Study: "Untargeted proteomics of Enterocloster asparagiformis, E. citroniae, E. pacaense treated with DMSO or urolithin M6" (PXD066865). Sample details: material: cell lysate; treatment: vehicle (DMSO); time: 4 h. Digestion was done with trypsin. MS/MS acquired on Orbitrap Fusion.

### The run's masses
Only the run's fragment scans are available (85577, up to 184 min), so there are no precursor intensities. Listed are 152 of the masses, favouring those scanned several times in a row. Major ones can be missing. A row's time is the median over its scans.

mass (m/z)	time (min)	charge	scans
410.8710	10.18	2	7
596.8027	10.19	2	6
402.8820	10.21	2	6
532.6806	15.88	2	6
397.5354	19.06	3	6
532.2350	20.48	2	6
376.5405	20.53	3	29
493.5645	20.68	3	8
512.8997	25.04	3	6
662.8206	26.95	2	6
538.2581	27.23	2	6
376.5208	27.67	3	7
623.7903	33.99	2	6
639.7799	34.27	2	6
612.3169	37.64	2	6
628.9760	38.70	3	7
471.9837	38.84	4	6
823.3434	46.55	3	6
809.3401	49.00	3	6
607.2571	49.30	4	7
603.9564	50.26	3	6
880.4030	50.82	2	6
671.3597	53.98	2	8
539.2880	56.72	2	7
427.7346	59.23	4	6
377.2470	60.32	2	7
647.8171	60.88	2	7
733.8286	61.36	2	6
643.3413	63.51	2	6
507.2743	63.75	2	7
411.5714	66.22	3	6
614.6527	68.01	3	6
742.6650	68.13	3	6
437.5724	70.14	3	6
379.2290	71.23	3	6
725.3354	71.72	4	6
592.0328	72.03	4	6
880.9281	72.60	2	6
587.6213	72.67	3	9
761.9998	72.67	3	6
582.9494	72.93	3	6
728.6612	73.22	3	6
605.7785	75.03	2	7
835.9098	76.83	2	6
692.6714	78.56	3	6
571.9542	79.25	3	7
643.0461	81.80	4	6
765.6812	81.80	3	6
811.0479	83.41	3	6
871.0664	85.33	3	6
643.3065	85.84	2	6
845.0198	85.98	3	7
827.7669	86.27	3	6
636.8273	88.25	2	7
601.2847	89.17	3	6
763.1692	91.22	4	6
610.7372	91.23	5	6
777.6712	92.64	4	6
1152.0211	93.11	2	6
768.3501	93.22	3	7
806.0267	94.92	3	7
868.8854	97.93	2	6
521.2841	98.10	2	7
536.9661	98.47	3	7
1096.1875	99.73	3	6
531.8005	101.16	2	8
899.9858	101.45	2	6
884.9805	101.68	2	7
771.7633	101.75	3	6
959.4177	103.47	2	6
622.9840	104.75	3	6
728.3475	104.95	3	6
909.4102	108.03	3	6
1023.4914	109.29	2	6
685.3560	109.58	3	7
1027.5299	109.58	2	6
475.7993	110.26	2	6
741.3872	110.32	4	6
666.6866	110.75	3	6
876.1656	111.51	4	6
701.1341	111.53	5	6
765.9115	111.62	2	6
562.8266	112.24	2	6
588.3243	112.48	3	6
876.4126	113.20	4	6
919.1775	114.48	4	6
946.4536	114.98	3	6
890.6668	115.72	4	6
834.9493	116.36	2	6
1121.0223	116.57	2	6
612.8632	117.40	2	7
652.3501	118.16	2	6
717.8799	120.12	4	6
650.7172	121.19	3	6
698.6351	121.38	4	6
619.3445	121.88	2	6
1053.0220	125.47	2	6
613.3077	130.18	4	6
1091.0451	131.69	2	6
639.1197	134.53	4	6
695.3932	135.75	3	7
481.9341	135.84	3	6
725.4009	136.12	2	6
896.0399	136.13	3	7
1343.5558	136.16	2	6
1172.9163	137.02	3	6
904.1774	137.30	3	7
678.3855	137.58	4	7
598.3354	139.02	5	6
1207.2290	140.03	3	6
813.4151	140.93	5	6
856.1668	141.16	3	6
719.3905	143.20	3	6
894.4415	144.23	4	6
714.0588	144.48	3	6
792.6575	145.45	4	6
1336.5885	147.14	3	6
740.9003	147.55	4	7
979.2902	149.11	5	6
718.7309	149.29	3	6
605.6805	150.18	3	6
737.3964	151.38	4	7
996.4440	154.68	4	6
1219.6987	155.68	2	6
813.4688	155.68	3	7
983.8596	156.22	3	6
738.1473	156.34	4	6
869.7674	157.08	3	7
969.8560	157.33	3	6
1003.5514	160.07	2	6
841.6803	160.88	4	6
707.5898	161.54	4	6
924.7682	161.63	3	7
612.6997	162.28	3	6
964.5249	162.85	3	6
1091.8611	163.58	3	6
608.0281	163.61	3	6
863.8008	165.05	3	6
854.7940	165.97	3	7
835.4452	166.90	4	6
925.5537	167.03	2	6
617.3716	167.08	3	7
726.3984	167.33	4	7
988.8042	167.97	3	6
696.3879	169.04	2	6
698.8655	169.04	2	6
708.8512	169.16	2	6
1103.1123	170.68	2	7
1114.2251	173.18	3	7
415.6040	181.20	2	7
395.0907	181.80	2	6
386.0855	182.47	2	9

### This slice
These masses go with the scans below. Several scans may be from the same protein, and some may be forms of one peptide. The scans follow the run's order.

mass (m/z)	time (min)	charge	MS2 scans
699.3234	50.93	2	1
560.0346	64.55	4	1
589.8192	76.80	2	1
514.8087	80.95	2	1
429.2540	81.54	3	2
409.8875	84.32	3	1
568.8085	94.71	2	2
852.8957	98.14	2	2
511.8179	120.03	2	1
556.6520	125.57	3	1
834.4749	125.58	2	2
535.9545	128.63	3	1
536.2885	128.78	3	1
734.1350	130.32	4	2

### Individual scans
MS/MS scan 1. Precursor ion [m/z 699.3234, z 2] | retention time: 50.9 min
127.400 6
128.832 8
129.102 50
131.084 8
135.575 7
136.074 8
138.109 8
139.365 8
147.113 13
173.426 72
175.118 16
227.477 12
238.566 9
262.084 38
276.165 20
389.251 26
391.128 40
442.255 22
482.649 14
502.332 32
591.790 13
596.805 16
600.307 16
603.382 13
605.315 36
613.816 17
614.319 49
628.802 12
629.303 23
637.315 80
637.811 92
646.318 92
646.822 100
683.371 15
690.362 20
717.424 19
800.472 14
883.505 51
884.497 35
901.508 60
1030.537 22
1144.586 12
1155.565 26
Match: (ac)-M(ox)NETM(ox)NTILTR
Certainty: 90%
Matched peaks: 175.118 (y1), 276.165 (y2), 389.251 (y3), 502.332 (y4), 603.382 (y5), 717.424 (y6), 901.508 (y8-CH4SO), 1144.586 (y10-CH4SO)

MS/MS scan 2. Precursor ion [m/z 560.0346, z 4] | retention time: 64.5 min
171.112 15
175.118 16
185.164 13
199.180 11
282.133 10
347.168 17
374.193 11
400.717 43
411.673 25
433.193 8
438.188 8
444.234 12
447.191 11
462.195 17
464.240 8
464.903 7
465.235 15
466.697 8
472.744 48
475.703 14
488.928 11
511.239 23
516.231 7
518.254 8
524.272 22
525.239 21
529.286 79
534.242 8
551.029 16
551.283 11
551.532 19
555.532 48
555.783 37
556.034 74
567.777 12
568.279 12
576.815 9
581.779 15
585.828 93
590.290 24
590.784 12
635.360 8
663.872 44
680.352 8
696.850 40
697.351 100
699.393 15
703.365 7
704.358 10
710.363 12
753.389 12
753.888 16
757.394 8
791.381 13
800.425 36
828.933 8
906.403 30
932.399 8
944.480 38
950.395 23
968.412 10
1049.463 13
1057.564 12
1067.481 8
Match: EAKDHGSDAGVLLGSPIKDGDR
Certainty: 99%
Matched peaks: 171.112 (int LG), 175.118 (y1), 282.133 (b5-H2O++), 347.168 (y3), 400.717 (y7++), 411.673 (b8-H2O++), 444.234 (y8++), 447.191 (b9-H2O++), 462.195 (y4), 472.744 (y9++), 475.703 (b10-H2O++), 525.239 (b11-H2O++), 529.286 (y10++), 534.242 (b11++), 555.532 (prec-H2O++++), 555.783 (prec-NH3++++), 556.034 (prec-NH3++++ 13C), 581.779 (b12-H2O++), 585.828 (y11++), 590.290 (y5), 590.784 (b12++), 635.360 (y12++), 663.872 (y13++), 699.393 (y14++), 800.425 (y7), 828.933 (y17++), 944.480 (y9), 950.395 (b10-H2O), 968.412 (b10), 1049.463 (b11-H2O), 1057.564 (y10), 1067.481 (b11)

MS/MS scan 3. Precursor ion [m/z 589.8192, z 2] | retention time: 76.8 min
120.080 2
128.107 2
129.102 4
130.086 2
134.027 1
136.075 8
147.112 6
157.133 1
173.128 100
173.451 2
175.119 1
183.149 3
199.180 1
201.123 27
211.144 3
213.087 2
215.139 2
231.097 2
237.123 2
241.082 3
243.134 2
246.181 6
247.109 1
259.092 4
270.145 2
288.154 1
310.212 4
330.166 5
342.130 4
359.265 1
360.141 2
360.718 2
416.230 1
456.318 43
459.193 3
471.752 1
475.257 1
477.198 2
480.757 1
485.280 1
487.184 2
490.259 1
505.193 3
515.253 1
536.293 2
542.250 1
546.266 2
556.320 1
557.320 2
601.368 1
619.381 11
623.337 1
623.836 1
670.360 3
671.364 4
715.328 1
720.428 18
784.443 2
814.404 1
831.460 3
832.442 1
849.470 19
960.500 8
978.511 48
Match: SIEETYPIVK
Certainty: 99%
Matched peaks: 129.102 (y1-H2O), 130.086 (y1-NH3), 136.075 (immonium Y), 147.112 (y1), 173.128 (a2), 183.149 (int PI-CO), 201.123 (b2), 211.144 (int PI), 213.087 (int ET-H2O), 215.139 (int IE-CO), 231.097 (int ET), 241.082 (int EE-H2O), 243.134 (int IE), 246.181 (y2), 259.092 (int EE), 310.212 (int PIV), 330.166 (b3), 342.130 (int EET-H2O), 359.265 (y3), 360.141 (int EET), 360.718 (y6++), 416.230 (y7-H2O++), 456.318 (y4), 475.257 (int TYPI), 480.757 (y8-H2O++), 542.250 (b5-H2O), 619.381 (y5), 720.428 (y6), 831.460 (y7-H2O), 832.442 (y7-NH3), 849.470 (y7), 960.500 (y8-H2O), 978.511 (y8)

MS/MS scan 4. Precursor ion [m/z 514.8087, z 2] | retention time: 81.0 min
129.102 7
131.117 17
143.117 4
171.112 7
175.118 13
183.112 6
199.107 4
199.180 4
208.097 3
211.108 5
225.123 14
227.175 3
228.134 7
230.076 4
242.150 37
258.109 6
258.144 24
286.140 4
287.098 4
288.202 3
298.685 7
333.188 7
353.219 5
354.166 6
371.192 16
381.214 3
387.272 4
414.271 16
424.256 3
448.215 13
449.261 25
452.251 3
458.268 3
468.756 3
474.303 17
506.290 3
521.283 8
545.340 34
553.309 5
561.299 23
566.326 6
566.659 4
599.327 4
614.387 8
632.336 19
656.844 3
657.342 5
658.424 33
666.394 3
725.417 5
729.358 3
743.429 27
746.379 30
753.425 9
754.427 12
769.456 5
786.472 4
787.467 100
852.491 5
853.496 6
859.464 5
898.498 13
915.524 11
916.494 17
Match: IQELASVIR
Certainty: 99%
Matched peaks: 175.118 (y1), 225.123 (b2-NH3), 242.150 (b2), 258.109 (int QE), 258.144 (int ASV), 288.202 (y2), 354.166 (b3-NH3), 371.192 (b3), 387.272 (y3), 449.261 (y8-H2O++), 458.268 (y8++), 474.303 (y4), 506.290 (prec-NH3++), 545.340 (y5), 658.424 (y6), 769.456 (y7-H2O), 787.467 (y7), 898.498 (y8-NH3), 915.524 (y8)

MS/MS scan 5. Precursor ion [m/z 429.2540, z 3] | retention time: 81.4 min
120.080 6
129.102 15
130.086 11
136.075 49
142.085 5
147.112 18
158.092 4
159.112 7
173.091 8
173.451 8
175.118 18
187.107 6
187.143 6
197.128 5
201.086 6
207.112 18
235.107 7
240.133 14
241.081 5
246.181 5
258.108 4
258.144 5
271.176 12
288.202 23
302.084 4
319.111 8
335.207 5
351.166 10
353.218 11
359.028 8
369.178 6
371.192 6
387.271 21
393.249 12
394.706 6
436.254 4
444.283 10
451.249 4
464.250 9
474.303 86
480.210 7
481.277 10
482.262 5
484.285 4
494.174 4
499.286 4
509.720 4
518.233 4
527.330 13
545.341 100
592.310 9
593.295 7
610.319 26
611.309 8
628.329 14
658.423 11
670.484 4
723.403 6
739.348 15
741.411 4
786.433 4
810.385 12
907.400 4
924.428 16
Against scan 4, the neutral mass is about 257.14 Da heavier. Shared peaks include scan 4's y1, y2, y3, y4, y5 and y6. Moved by the same mass: that scan's b2 to 499.286 (b4 here), b3 to 628.329 (b5 here).
Match: EKIQELASVIR
Certainty: 99%
Matched peaks: 158.092 (y1-NH3), 159.112 (int SV-CO), 175.118 (y1), 187.107 (int SV), 240.133 (b2-H2O), 258.108 (int QE), 258.144 (b2), 271.176 (y2-NH3), 288.202 (y2), 353.218 (b3-H2O), 371.192 (int IQE), 387.271 (y3), 474.303 (y4), 481.277 (b4-H2O), 482.262 (b4-NH3), 499.286 (b4), 527.330 (y5-H2O), 545.341 (y5), 610.319 (b5-H2O), 628.329 (b5), 658.423 (y6), 723.403 (b6-H2O), 741.411 (b6)

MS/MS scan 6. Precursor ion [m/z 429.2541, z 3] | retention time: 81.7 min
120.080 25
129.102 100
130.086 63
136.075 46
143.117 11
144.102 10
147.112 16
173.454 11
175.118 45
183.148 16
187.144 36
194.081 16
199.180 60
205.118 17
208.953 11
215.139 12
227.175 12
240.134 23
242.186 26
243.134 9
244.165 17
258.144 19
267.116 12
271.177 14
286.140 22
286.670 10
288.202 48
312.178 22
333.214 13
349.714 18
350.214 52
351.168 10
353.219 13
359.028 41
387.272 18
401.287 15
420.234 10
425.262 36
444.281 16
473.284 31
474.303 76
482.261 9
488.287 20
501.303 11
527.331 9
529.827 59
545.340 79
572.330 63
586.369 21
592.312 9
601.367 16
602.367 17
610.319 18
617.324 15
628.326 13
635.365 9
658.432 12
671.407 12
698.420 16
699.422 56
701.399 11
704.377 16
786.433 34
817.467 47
Same precursor as scan 5 and at about the same time. Shared peaks include scan 5's b2, b5, y1, y2, y3, y4, y5 and y6.
Match: EKIQELASVIR
Certainty: 99%
Matched peaks: 175.118 (y1), 240.134 (b2-H2O), 258.144 (b2), 271.177 (y2-NH3), 288.202 (y2), 353.219 (b3-H2O), 387.272 (y3), 474.303 (y4), 482.261 (b4-NH3), 527.331 (y5-H2O), 545.340 (y5), 610.319 (b5-H2O), 628.326 (b5), 658.432 (y6)

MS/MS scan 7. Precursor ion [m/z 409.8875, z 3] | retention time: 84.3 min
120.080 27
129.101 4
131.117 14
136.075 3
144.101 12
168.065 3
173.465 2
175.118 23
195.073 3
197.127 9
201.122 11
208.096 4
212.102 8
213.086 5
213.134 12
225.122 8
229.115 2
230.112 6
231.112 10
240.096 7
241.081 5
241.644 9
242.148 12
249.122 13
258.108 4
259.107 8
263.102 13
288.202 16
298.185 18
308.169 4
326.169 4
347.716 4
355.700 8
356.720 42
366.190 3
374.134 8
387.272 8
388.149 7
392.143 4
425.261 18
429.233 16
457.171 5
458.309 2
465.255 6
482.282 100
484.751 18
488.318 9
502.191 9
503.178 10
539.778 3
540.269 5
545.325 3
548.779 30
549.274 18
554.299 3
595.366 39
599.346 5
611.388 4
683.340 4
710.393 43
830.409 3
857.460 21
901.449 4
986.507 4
Match: IQEFDIGHLR
Certainty: 99%
Matched peaks: 120.080 (immonium F), 175.118 (y1), 201.122 (int DI-CO), 213.134 (y3++), 225.122 (b2-NH3), 229.115 (int DI), 230.112 (int QE-CO), 240.096 (int QE-H2O), 241.644 (y4++), 242.148 (b2), 258.108 (int QE), 263.102 (int FD), 288.202 (y2), 298.185 (y5++), 308.169 (int IGH), 355.700 (y6++), 374.134 (int EFD-H2O), 392.143 (int EFD), 425.261 (y3), 429.233 (y7++), 465.255 (y4-NH3), 482.282 (y4), 484.751 (y8-H2O++), 548.779 (y9-H2O++), 549.274 (y9-NH3++), 595.366 (y5), 710.393 (y6), 857.460 (y7), 986.507 (y8)

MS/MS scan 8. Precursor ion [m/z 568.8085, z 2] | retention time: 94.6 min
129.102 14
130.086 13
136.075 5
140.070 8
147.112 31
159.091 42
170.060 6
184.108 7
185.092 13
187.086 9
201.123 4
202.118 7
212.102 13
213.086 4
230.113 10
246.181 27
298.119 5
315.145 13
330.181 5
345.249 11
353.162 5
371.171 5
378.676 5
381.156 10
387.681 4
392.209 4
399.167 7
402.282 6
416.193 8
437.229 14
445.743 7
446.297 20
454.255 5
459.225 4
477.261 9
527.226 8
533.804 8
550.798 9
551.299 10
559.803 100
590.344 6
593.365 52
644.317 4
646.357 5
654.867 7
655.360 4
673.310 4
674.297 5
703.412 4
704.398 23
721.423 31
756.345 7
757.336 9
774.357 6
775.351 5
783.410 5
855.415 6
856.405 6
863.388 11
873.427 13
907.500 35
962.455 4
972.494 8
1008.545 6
Match: QTWQFTVVK
Certainty: 99%
Matched peaks: 129.102 (y1-H2O), 130.086 (y1-NH3), 147.112 (y1), 159.091 (immonium W), 201.123 (int TV), 202.118 (a2), 212.102 (b2-H2O), 213.086 (b2-NH3), 230.113 (b2), 246.181 (y2), 315.145 (int WQ), 345.249 (y3), 399.167 (b3-NH3), 416.193 (b3), 445.743 (y7-NH3++), 446.297 (y4), 454.255 (y7++), 527.226 (b4-NH3), 559.803 (prec-H2O++), 593.365 (y5), 673.310 (b5-H2O), 674.297 (b5-NH3), 703.412 (y6-H2O), 704.398 (y6-NH3), 721.423 (y6), 774.357 (b6-H2O), 873.427 (b7-H2O), 907.500 (y7), 972.494 (b8-H2O), 1008.545 (y8)

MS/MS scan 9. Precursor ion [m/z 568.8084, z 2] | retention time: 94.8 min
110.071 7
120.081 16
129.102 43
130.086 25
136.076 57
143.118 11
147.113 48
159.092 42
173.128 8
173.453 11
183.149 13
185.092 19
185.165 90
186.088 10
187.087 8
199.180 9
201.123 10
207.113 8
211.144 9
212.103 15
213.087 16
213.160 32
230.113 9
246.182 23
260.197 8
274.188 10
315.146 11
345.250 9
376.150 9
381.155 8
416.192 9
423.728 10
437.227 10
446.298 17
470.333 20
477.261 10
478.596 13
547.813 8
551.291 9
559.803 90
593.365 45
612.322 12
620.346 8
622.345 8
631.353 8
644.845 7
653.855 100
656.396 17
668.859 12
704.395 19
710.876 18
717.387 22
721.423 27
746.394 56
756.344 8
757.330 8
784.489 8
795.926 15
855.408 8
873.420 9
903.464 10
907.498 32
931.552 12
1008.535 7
The same precursor as scan 8 and at about the same time. Recurring here: scan 8's b3, y1, y2, y3, y4, y5, y6 and y7.
Match: QTWQFTVVK
Certainty: 99%
Matched peaks: 120.081 (immonium F), 129.102 (y1-H2O), 130.086 (y1-NH3), 147.113 (y1), 159.092 (immonium W), 212.103 (b2-H2O), 213.087 (b2-NH3), 230.113 (b2), 246.182 (y2), 345.250 (y3), 416.192 (b3), 446.298 (y4), 559.803 (prec-H2O++), 593.365 (y5), 704.395 (y6-NH3), 721.423 (y6), 873.420 (b7-H2O), 907.498 (y7)

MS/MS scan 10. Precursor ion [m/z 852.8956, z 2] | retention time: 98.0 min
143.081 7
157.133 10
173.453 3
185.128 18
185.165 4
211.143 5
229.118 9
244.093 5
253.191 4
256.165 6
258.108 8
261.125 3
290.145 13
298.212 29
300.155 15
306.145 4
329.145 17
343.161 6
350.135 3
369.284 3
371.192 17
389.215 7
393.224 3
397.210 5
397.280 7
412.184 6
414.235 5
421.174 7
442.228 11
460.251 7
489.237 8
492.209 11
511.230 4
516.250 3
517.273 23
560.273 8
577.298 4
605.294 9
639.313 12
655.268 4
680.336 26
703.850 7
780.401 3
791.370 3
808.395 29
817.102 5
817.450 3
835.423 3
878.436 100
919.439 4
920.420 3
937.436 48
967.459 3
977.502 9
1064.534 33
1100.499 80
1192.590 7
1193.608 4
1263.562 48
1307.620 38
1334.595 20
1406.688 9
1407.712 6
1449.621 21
Match: AALDAYYEQYGAVRD
Certainty: 99%
Matched peaks: 143.081 (b2), 157.133 (int AL-CO), 185.128 (int AL), 229.118 (int LD), 256.165 (b3), 258.108 (int EQ), 290.145 (y2), 300.155 (int ALD), 350.135 (int DAY), 371.192 (b4), 389.215 (y3), 414.235 (a5), 421.174 (int YEQ), 442.228 (b5), 460.251 (y4), 517.273 (y5), 577.298 (a6), 605.294 (b6), 680.336 (y6), 791.370 (y7-NH3), 808.395 (y7), 937.436 (y8), 1100.499 (y9), 1263.562 (y10), 1334.595 (y11), 1449.621 (y12)

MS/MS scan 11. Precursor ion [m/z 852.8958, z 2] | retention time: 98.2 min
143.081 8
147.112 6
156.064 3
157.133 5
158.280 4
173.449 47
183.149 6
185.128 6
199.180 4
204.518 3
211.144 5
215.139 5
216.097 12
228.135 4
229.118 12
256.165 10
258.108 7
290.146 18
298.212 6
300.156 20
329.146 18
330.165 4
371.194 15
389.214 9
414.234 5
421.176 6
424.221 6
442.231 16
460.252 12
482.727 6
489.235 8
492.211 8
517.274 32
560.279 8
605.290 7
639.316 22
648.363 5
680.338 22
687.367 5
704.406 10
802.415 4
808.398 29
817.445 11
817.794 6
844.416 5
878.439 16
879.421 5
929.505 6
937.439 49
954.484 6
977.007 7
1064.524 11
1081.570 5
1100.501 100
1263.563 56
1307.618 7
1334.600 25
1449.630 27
Same precursor as scan 10 and at about the same time. Shared peaks include that scan's y5, y6, y7, y8, y9, y10, y11 and y12.
Match: AALDAYYEQYGAVRD
Certainty: 99%
Matched peaks: 143.081 (b2), 157.133 (int AL-CO), 185.128 (int AL), 228.135 (int GAV), 229.118 (int LD), 256.165 (b3), 258.108 (int EQ), 290.146 (y2), 300.156 (int ALD), 371.194 (b4), 389.214 (y3), 414.234 (a5), 421.176 (int YEQ), 424.221 (b5-H2O), 442.231 (b5), 460.252 (y4), 517.274 (y5), 605.290 (b6), 680.338 (y6), 808.398 (y7), 937.439 (y8), 1100.501 (y9), 1263.563 (y10), 1334.600 (y11), 1449.630 (y12)

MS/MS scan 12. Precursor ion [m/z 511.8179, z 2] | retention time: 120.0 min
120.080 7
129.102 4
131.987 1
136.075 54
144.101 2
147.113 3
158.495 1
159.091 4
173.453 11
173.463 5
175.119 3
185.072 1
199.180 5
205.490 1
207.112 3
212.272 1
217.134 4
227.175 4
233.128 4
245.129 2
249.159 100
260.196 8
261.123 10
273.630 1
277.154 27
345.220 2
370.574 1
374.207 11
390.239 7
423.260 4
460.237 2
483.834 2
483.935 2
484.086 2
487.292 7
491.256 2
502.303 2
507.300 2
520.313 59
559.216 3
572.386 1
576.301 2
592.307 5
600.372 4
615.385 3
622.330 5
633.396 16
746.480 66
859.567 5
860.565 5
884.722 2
Match: YILLPYLK
Certainty: 99%
Matched peaks: 129.102 (y1-H2O), 136.075 (immonium Y), 147.113 (y1), 199.180 (int IL-CO), 227.175 (int IL), 233.128 (int PY-CO), 249.159 (a2), 260.196 (y2), 261.123 (int PY), 277.154 (b2), 374.207 (int LPY), 390.239 (b3), 423.260 (y3), 487.292 (int LLPY), 502.303 (y4-H2O), 520.313 (y4), 600.372 (b5), 633.396 (y5), 746.480 (y6), 859.567 (y7), 860.565 (y7 13C)

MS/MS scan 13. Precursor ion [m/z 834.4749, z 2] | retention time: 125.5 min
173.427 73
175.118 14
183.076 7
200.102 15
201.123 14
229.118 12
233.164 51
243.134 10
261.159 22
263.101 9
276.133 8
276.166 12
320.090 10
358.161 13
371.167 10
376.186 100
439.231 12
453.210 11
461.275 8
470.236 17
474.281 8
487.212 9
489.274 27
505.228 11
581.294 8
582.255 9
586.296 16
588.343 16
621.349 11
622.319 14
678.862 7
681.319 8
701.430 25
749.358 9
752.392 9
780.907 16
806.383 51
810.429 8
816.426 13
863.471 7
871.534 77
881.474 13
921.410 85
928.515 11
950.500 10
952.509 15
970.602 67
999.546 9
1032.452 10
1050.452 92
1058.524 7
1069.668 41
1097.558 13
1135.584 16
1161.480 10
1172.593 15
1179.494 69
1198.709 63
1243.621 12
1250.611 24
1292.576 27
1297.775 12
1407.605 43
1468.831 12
Match: AQGNVEVVGLIVSLNR
Certainty: 99%
Matched peaks: 175.118 (y1), 183.076 (b2-NH3), 200.102 (b2), 371.167 (b4), 453.210 (b5-NH3), 470.236 (b5), 489.274 (y4), 582.255 (b6-NH3), 588.343 (y5), 681.319 (b7-NH3), 701.430 (y6), 871.534 (y8), 950.500 (b10-NH3), 970.602 (y9), 1069.668 (y10), 1198.709 (y11), 1297.775 (y12), 1468.831 (y14)

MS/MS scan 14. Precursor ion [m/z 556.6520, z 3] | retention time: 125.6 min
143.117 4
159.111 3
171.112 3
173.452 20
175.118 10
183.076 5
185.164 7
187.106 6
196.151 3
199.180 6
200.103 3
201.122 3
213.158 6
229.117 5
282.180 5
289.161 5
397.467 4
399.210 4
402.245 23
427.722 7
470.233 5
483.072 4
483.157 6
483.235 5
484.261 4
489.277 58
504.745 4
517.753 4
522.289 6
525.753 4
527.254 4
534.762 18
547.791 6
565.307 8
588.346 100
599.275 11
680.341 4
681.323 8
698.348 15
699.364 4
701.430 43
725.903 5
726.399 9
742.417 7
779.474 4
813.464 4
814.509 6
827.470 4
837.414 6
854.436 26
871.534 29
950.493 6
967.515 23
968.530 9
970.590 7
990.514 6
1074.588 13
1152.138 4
The same neutral mass as scan 13, in a different charge state and at about the same time. Shared peaks include that scan's b2, b5, y1, y4, y5, y6 and y8.
Match: AQGNVEVVGLIVSLNR
Certainty: 99%
Matched peaks: 143.117 (int GL-CO), 159.111 (int VS-CO), 171.112 (int GL), 175.118 (y1), 183.076 (b2-NH3), 185.164 (int IV-CO), 187.106 (int VS), 200.103 (b2), 201.122 (int SL), 213.158 (int IV), 229.117 (int VE), 289.161 (y2), 402.245 (y3), 470.233 (b5), 489.277 (y4), 588.346 (y5), 599.275 (b6), 680.341 (b7-H2O), 681.323 (b7-NH3), 698.348 (b7), 701.430 (y6), 814.509 (y7), 837.414 (b9-NH3), 854.436 (b9), 871.534 (y8), 950.493 (b10-NH3), 967.515 (b10)

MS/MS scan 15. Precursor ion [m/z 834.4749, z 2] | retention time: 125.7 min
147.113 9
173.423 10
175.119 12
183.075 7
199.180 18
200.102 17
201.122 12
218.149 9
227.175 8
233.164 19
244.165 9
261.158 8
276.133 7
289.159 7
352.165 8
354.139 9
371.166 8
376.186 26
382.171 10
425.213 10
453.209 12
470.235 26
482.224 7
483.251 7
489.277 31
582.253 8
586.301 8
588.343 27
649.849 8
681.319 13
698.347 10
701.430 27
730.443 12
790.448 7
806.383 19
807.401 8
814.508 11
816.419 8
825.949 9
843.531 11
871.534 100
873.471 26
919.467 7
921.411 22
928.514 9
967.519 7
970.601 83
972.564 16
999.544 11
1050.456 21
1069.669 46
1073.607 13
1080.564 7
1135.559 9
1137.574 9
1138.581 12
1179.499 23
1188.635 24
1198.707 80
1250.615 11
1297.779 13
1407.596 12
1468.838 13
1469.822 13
The same precursor as scan 13 and at about the same time. Shared peaks include that scan's y5, y6, y8, y9, y10, y11, y12 and y14.
Match: AQGNVEVVGLIVSLNR
Certainty: 99%
Matched peaks: 175.119 (y1), 183.075 (b2-NH3), 199.180 (int LI-CO), 200.102 (b2), 201.122 (int SL), 227.175 (int LI), 289.159 (y2), 354.139 (b4-NH3), 371.166 (b4), 453.209 (b5-NH3), 470.235 (b5), 489.277 (y4), 582.253 (b6-NH3), 588.343 (y5), 681.319 (b7-NH3), 698.347 (b7), 701.430 (y6), 790.448 (y15-NH3++), 814.508 (y7), 825.949 (prec-NH3++), 871.534 (y8), 967.519 (b10), 970.601 (y9), 1069.669 (y10), 1198.707 (y11), 1297.779 (y12), 1468.838 (y14)

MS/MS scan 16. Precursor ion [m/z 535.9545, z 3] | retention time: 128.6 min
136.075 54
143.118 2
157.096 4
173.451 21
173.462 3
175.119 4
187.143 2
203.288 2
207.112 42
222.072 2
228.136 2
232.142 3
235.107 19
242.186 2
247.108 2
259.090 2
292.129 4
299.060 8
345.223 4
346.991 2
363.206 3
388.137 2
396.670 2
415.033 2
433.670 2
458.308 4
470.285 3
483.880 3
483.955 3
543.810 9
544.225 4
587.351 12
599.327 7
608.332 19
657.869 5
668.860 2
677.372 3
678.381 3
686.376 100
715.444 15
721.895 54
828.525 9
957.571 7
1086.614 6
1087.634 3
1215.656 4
Match: YAGVEEEIKELLGR
Certainty: 99%
Matched peaks: 136.075 (immonium Y), 157.096 (int GV), 175.119 (y1), 207.112 (a2), 228.136 (int AGV), 232.142 (y2), 235.107 (b2), 242.186 (int IK), 259.090 (int EE), 292.129 (b3), 345.223 (y3), 388.137 (int EEE), 458.308 (y4), 470.285 (y8-H2O++), 543.810 (y9++), 587.351 (y5), 599.327 (y10-H2O++), 608.332 (y10++), 657.869 (y11++), 677.372 (y12-H2O++), 686.376 (y12++), 715.444 (y6), 721.895 (y13++), 828.525 (y7), 957.571 (y8), 1086.614 (y9), 1215.656 (y10)

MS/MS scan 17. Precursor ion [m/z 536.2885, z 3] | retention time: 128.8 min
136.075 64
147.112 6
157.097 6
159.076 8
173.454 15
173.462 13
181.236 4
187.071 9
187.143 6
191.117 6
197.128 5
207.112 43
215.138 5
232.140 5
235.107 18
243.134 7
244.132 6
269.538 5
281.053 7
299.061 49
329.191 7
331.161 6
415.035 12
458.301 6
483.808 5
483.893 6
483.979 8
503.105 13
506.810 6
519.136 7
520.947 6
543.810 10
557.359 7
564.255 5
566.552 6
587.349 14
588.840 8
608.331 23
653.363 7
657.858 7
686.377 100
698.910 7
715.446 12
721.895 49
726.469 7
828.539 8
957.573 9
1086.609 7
Match: YAGVEEEIKELLGR via the M+1 peak
Certainty: 99%
Matched peaks: 136.075 (immonium Y), 157.097 (int GV), 207.112 (a2), 215.138 (int EI-CO), 232.140 (y2), 235.107 (b2), 243.134 (int EI), 543.810 (y9++), 587.349 (y5), 608.331 (y10++), 657.858 (y11++), 686.377 (y12++), 715.446 (y6), 721.895 (y13++), 957.573 (y8), 1086.609 (y9)

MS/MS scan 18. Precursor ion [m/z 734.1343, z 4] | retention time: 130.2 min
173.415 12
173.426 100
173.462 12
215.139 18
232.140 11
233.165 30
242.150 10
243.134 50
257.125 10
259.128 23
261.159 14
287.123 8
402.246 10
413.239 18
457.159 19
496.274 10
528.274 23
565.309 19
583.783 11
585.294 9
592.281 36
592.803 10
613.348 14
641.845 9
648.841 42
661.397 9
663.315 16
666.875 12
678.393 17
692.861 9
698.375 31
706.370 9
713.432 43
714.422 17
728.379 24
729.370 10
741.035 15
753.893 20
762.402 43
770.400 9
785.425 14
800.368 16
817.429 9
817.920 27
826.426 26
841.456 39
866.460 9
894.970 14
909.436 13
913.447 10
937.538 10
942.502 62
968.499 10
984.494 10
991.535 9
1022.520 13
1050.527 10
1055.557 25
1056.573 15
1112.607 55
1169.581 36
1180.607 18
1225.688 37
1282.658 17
Match: FLNKPIPDEDLQQVIQAALHAPSGM(ox)GK
Certainty: 99%
Matched peaks: 233.165 (a2), 261.159 (b2), 457.159 (int PDED), 528.274 (y11++), 583.783 (y12-NH3++), 585.294 (b10++), 592.281 (y6), 641.845 (b11++), 648.841 (y13++), 663.315 (y7), 698.375 (y14++), 713.432 (b6), 741.035 (y21+++), 753.893 (y15-NH3++), 762.402 (y15++), 800.368 (y8), 817.429 (y16-H2O++), 817.920 (y16-NH3++), 826.426 (y16++), 913.447 (y9), 984.494 (y10), 991.535 (y11-CH4SO), 1169.581 (b10), 1282.658 (b11)

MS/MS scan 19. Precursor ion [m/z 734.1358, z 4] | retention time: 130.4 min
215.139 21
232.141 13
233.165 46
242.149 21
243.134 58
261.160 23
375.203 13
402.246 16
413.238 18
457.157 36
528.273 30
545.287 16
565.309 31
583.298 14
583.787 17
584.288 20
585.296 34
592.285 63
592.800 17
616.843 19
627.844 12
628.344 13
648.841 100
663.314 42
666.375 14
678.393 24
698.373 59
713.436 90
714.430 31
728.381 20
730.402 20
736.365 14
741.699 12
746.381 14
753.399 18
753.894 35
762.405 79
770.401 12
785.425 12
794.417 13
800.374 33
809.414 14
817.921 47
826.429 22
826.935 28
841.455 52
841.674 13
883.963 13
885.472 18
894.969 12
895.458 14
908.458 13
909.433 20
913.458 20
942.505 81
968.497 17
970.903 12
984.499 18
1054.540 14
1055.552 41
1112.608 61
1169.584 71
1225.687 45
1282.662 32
Same precursor as scan 18 and at about the same time. Shared peaks include that scan's y8, y9, y10, y11++, y13++, y14++, y15++ and y16++.
Match: FLNKPIPDEDLQQVIQAALHAPSGM(ox)GK
Certainty: 99%
Matched peaks: 233.165 (a2), 242.149 (int LQ), 261.160 (b2), 375.203 (b3), 457.157 (int PDED), 528.273 (y11++), 583.298 (y12-H2O++), 583.787 (y12-NH3++), 584.288 (y12-NH3++ 13C), 585.296 (b10++), 616.843 (y13-CH4SO++), 648.841 (y13++), 663.314 (y7), 666.375 (y14-CH4SO++), 698.373 (y14++), 713.436 (b6), 730.402 (y15-CH4SO++), 753.399 (y15-H2O++), 753.894 (y15-NH3++), 762.405 (y15++), 800.374 (y8), 817.921 (y16-NH3++), 826.429 (y16++), 826.935 (y16++ 13C), 913.458 (y9), 984.499 (y10), 1169.584 (b10), 1282.662 (b11)

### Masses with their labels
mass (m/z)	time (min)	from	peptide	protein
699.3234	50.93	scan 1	(ac)-M(ox)NETM(ox)NTILTR	Nitroreductase (A0A3E2VHS0)
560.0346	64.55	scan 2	EAKDHGSDAGVLLGSPIKDGDR	pyrE
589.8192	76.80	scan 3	SIEETYPIVK	pyrE
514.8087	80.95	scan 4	IQELASVIR	Nitroreductase (A0A3E2VHS0)
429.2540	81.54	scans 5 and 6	EKIQELASVIR	Nitroreductase (A0A3E2VHS0)
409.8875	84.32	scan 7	IQEFDIGHLR	DNA-binding transcriptional LysR family regulator (A0ABV2G4C6)
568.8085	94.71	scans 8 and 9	QTWQFTVVK	Nitroreductase (A0A3E2VHS0)
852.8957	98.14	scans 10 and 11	AALDAYYEQYGAVRD	pyrE
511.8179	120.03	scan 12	YILLPYLK	DNA-binding transcriptional LysR family regulator (A0ABV2G4C6)
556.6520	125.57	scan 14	AQGNVEVVGLIVSLNR	pyrE
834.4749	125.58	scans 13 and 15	AQGNVEVVGLIVSLNR	pyrE
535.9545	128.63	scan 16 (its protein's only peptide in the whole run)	YAGVEEEIKELLGR	Cyclodeaminase/cyclohydrolase family protein (A0ABV1D083) (rests on one peptide)
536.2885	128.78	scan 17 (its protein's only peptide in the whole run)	YAGVEEEIKELLGR via the M+1 peak	Cyclodeaminase/cyclohydrolase family protein (A0ABV1D083) (rests on one peptide)
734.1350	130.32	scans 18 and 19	FLNKPIPDEDLQQVIQAALHAPSGM(ox)GK	Nitroreductase (A0A3E2VHS0)

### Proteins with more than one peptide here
- Scans 1, 4, 5, 6, 8, 9, 18 and 19: 5 peptides of Nitroreductase (ABID13_001505, A0A3E2VHS0, Enterocloster citroniae). These scans cover residues 1-11, 17-52 and 55-65 of its 171 residues.
- Scans 2, 3, 10, 11, 13, 14 and 15: 4 peptides of Orotate phosphoribosyltransferase (pyrE, C0D4A6, [Clostridium] asparagiforme). These scans cover residues 102-123, 136-161 and 213-227 of its 227 residues.
- Scans 7 and 12: 2 peptides of DNA-binding transcriptional LysR family regulator (ABID13_004737, A0ABV2G4C6, Enterocloster citroniae). These scans cover residues 87-96 and 106-113 of its 293 residues.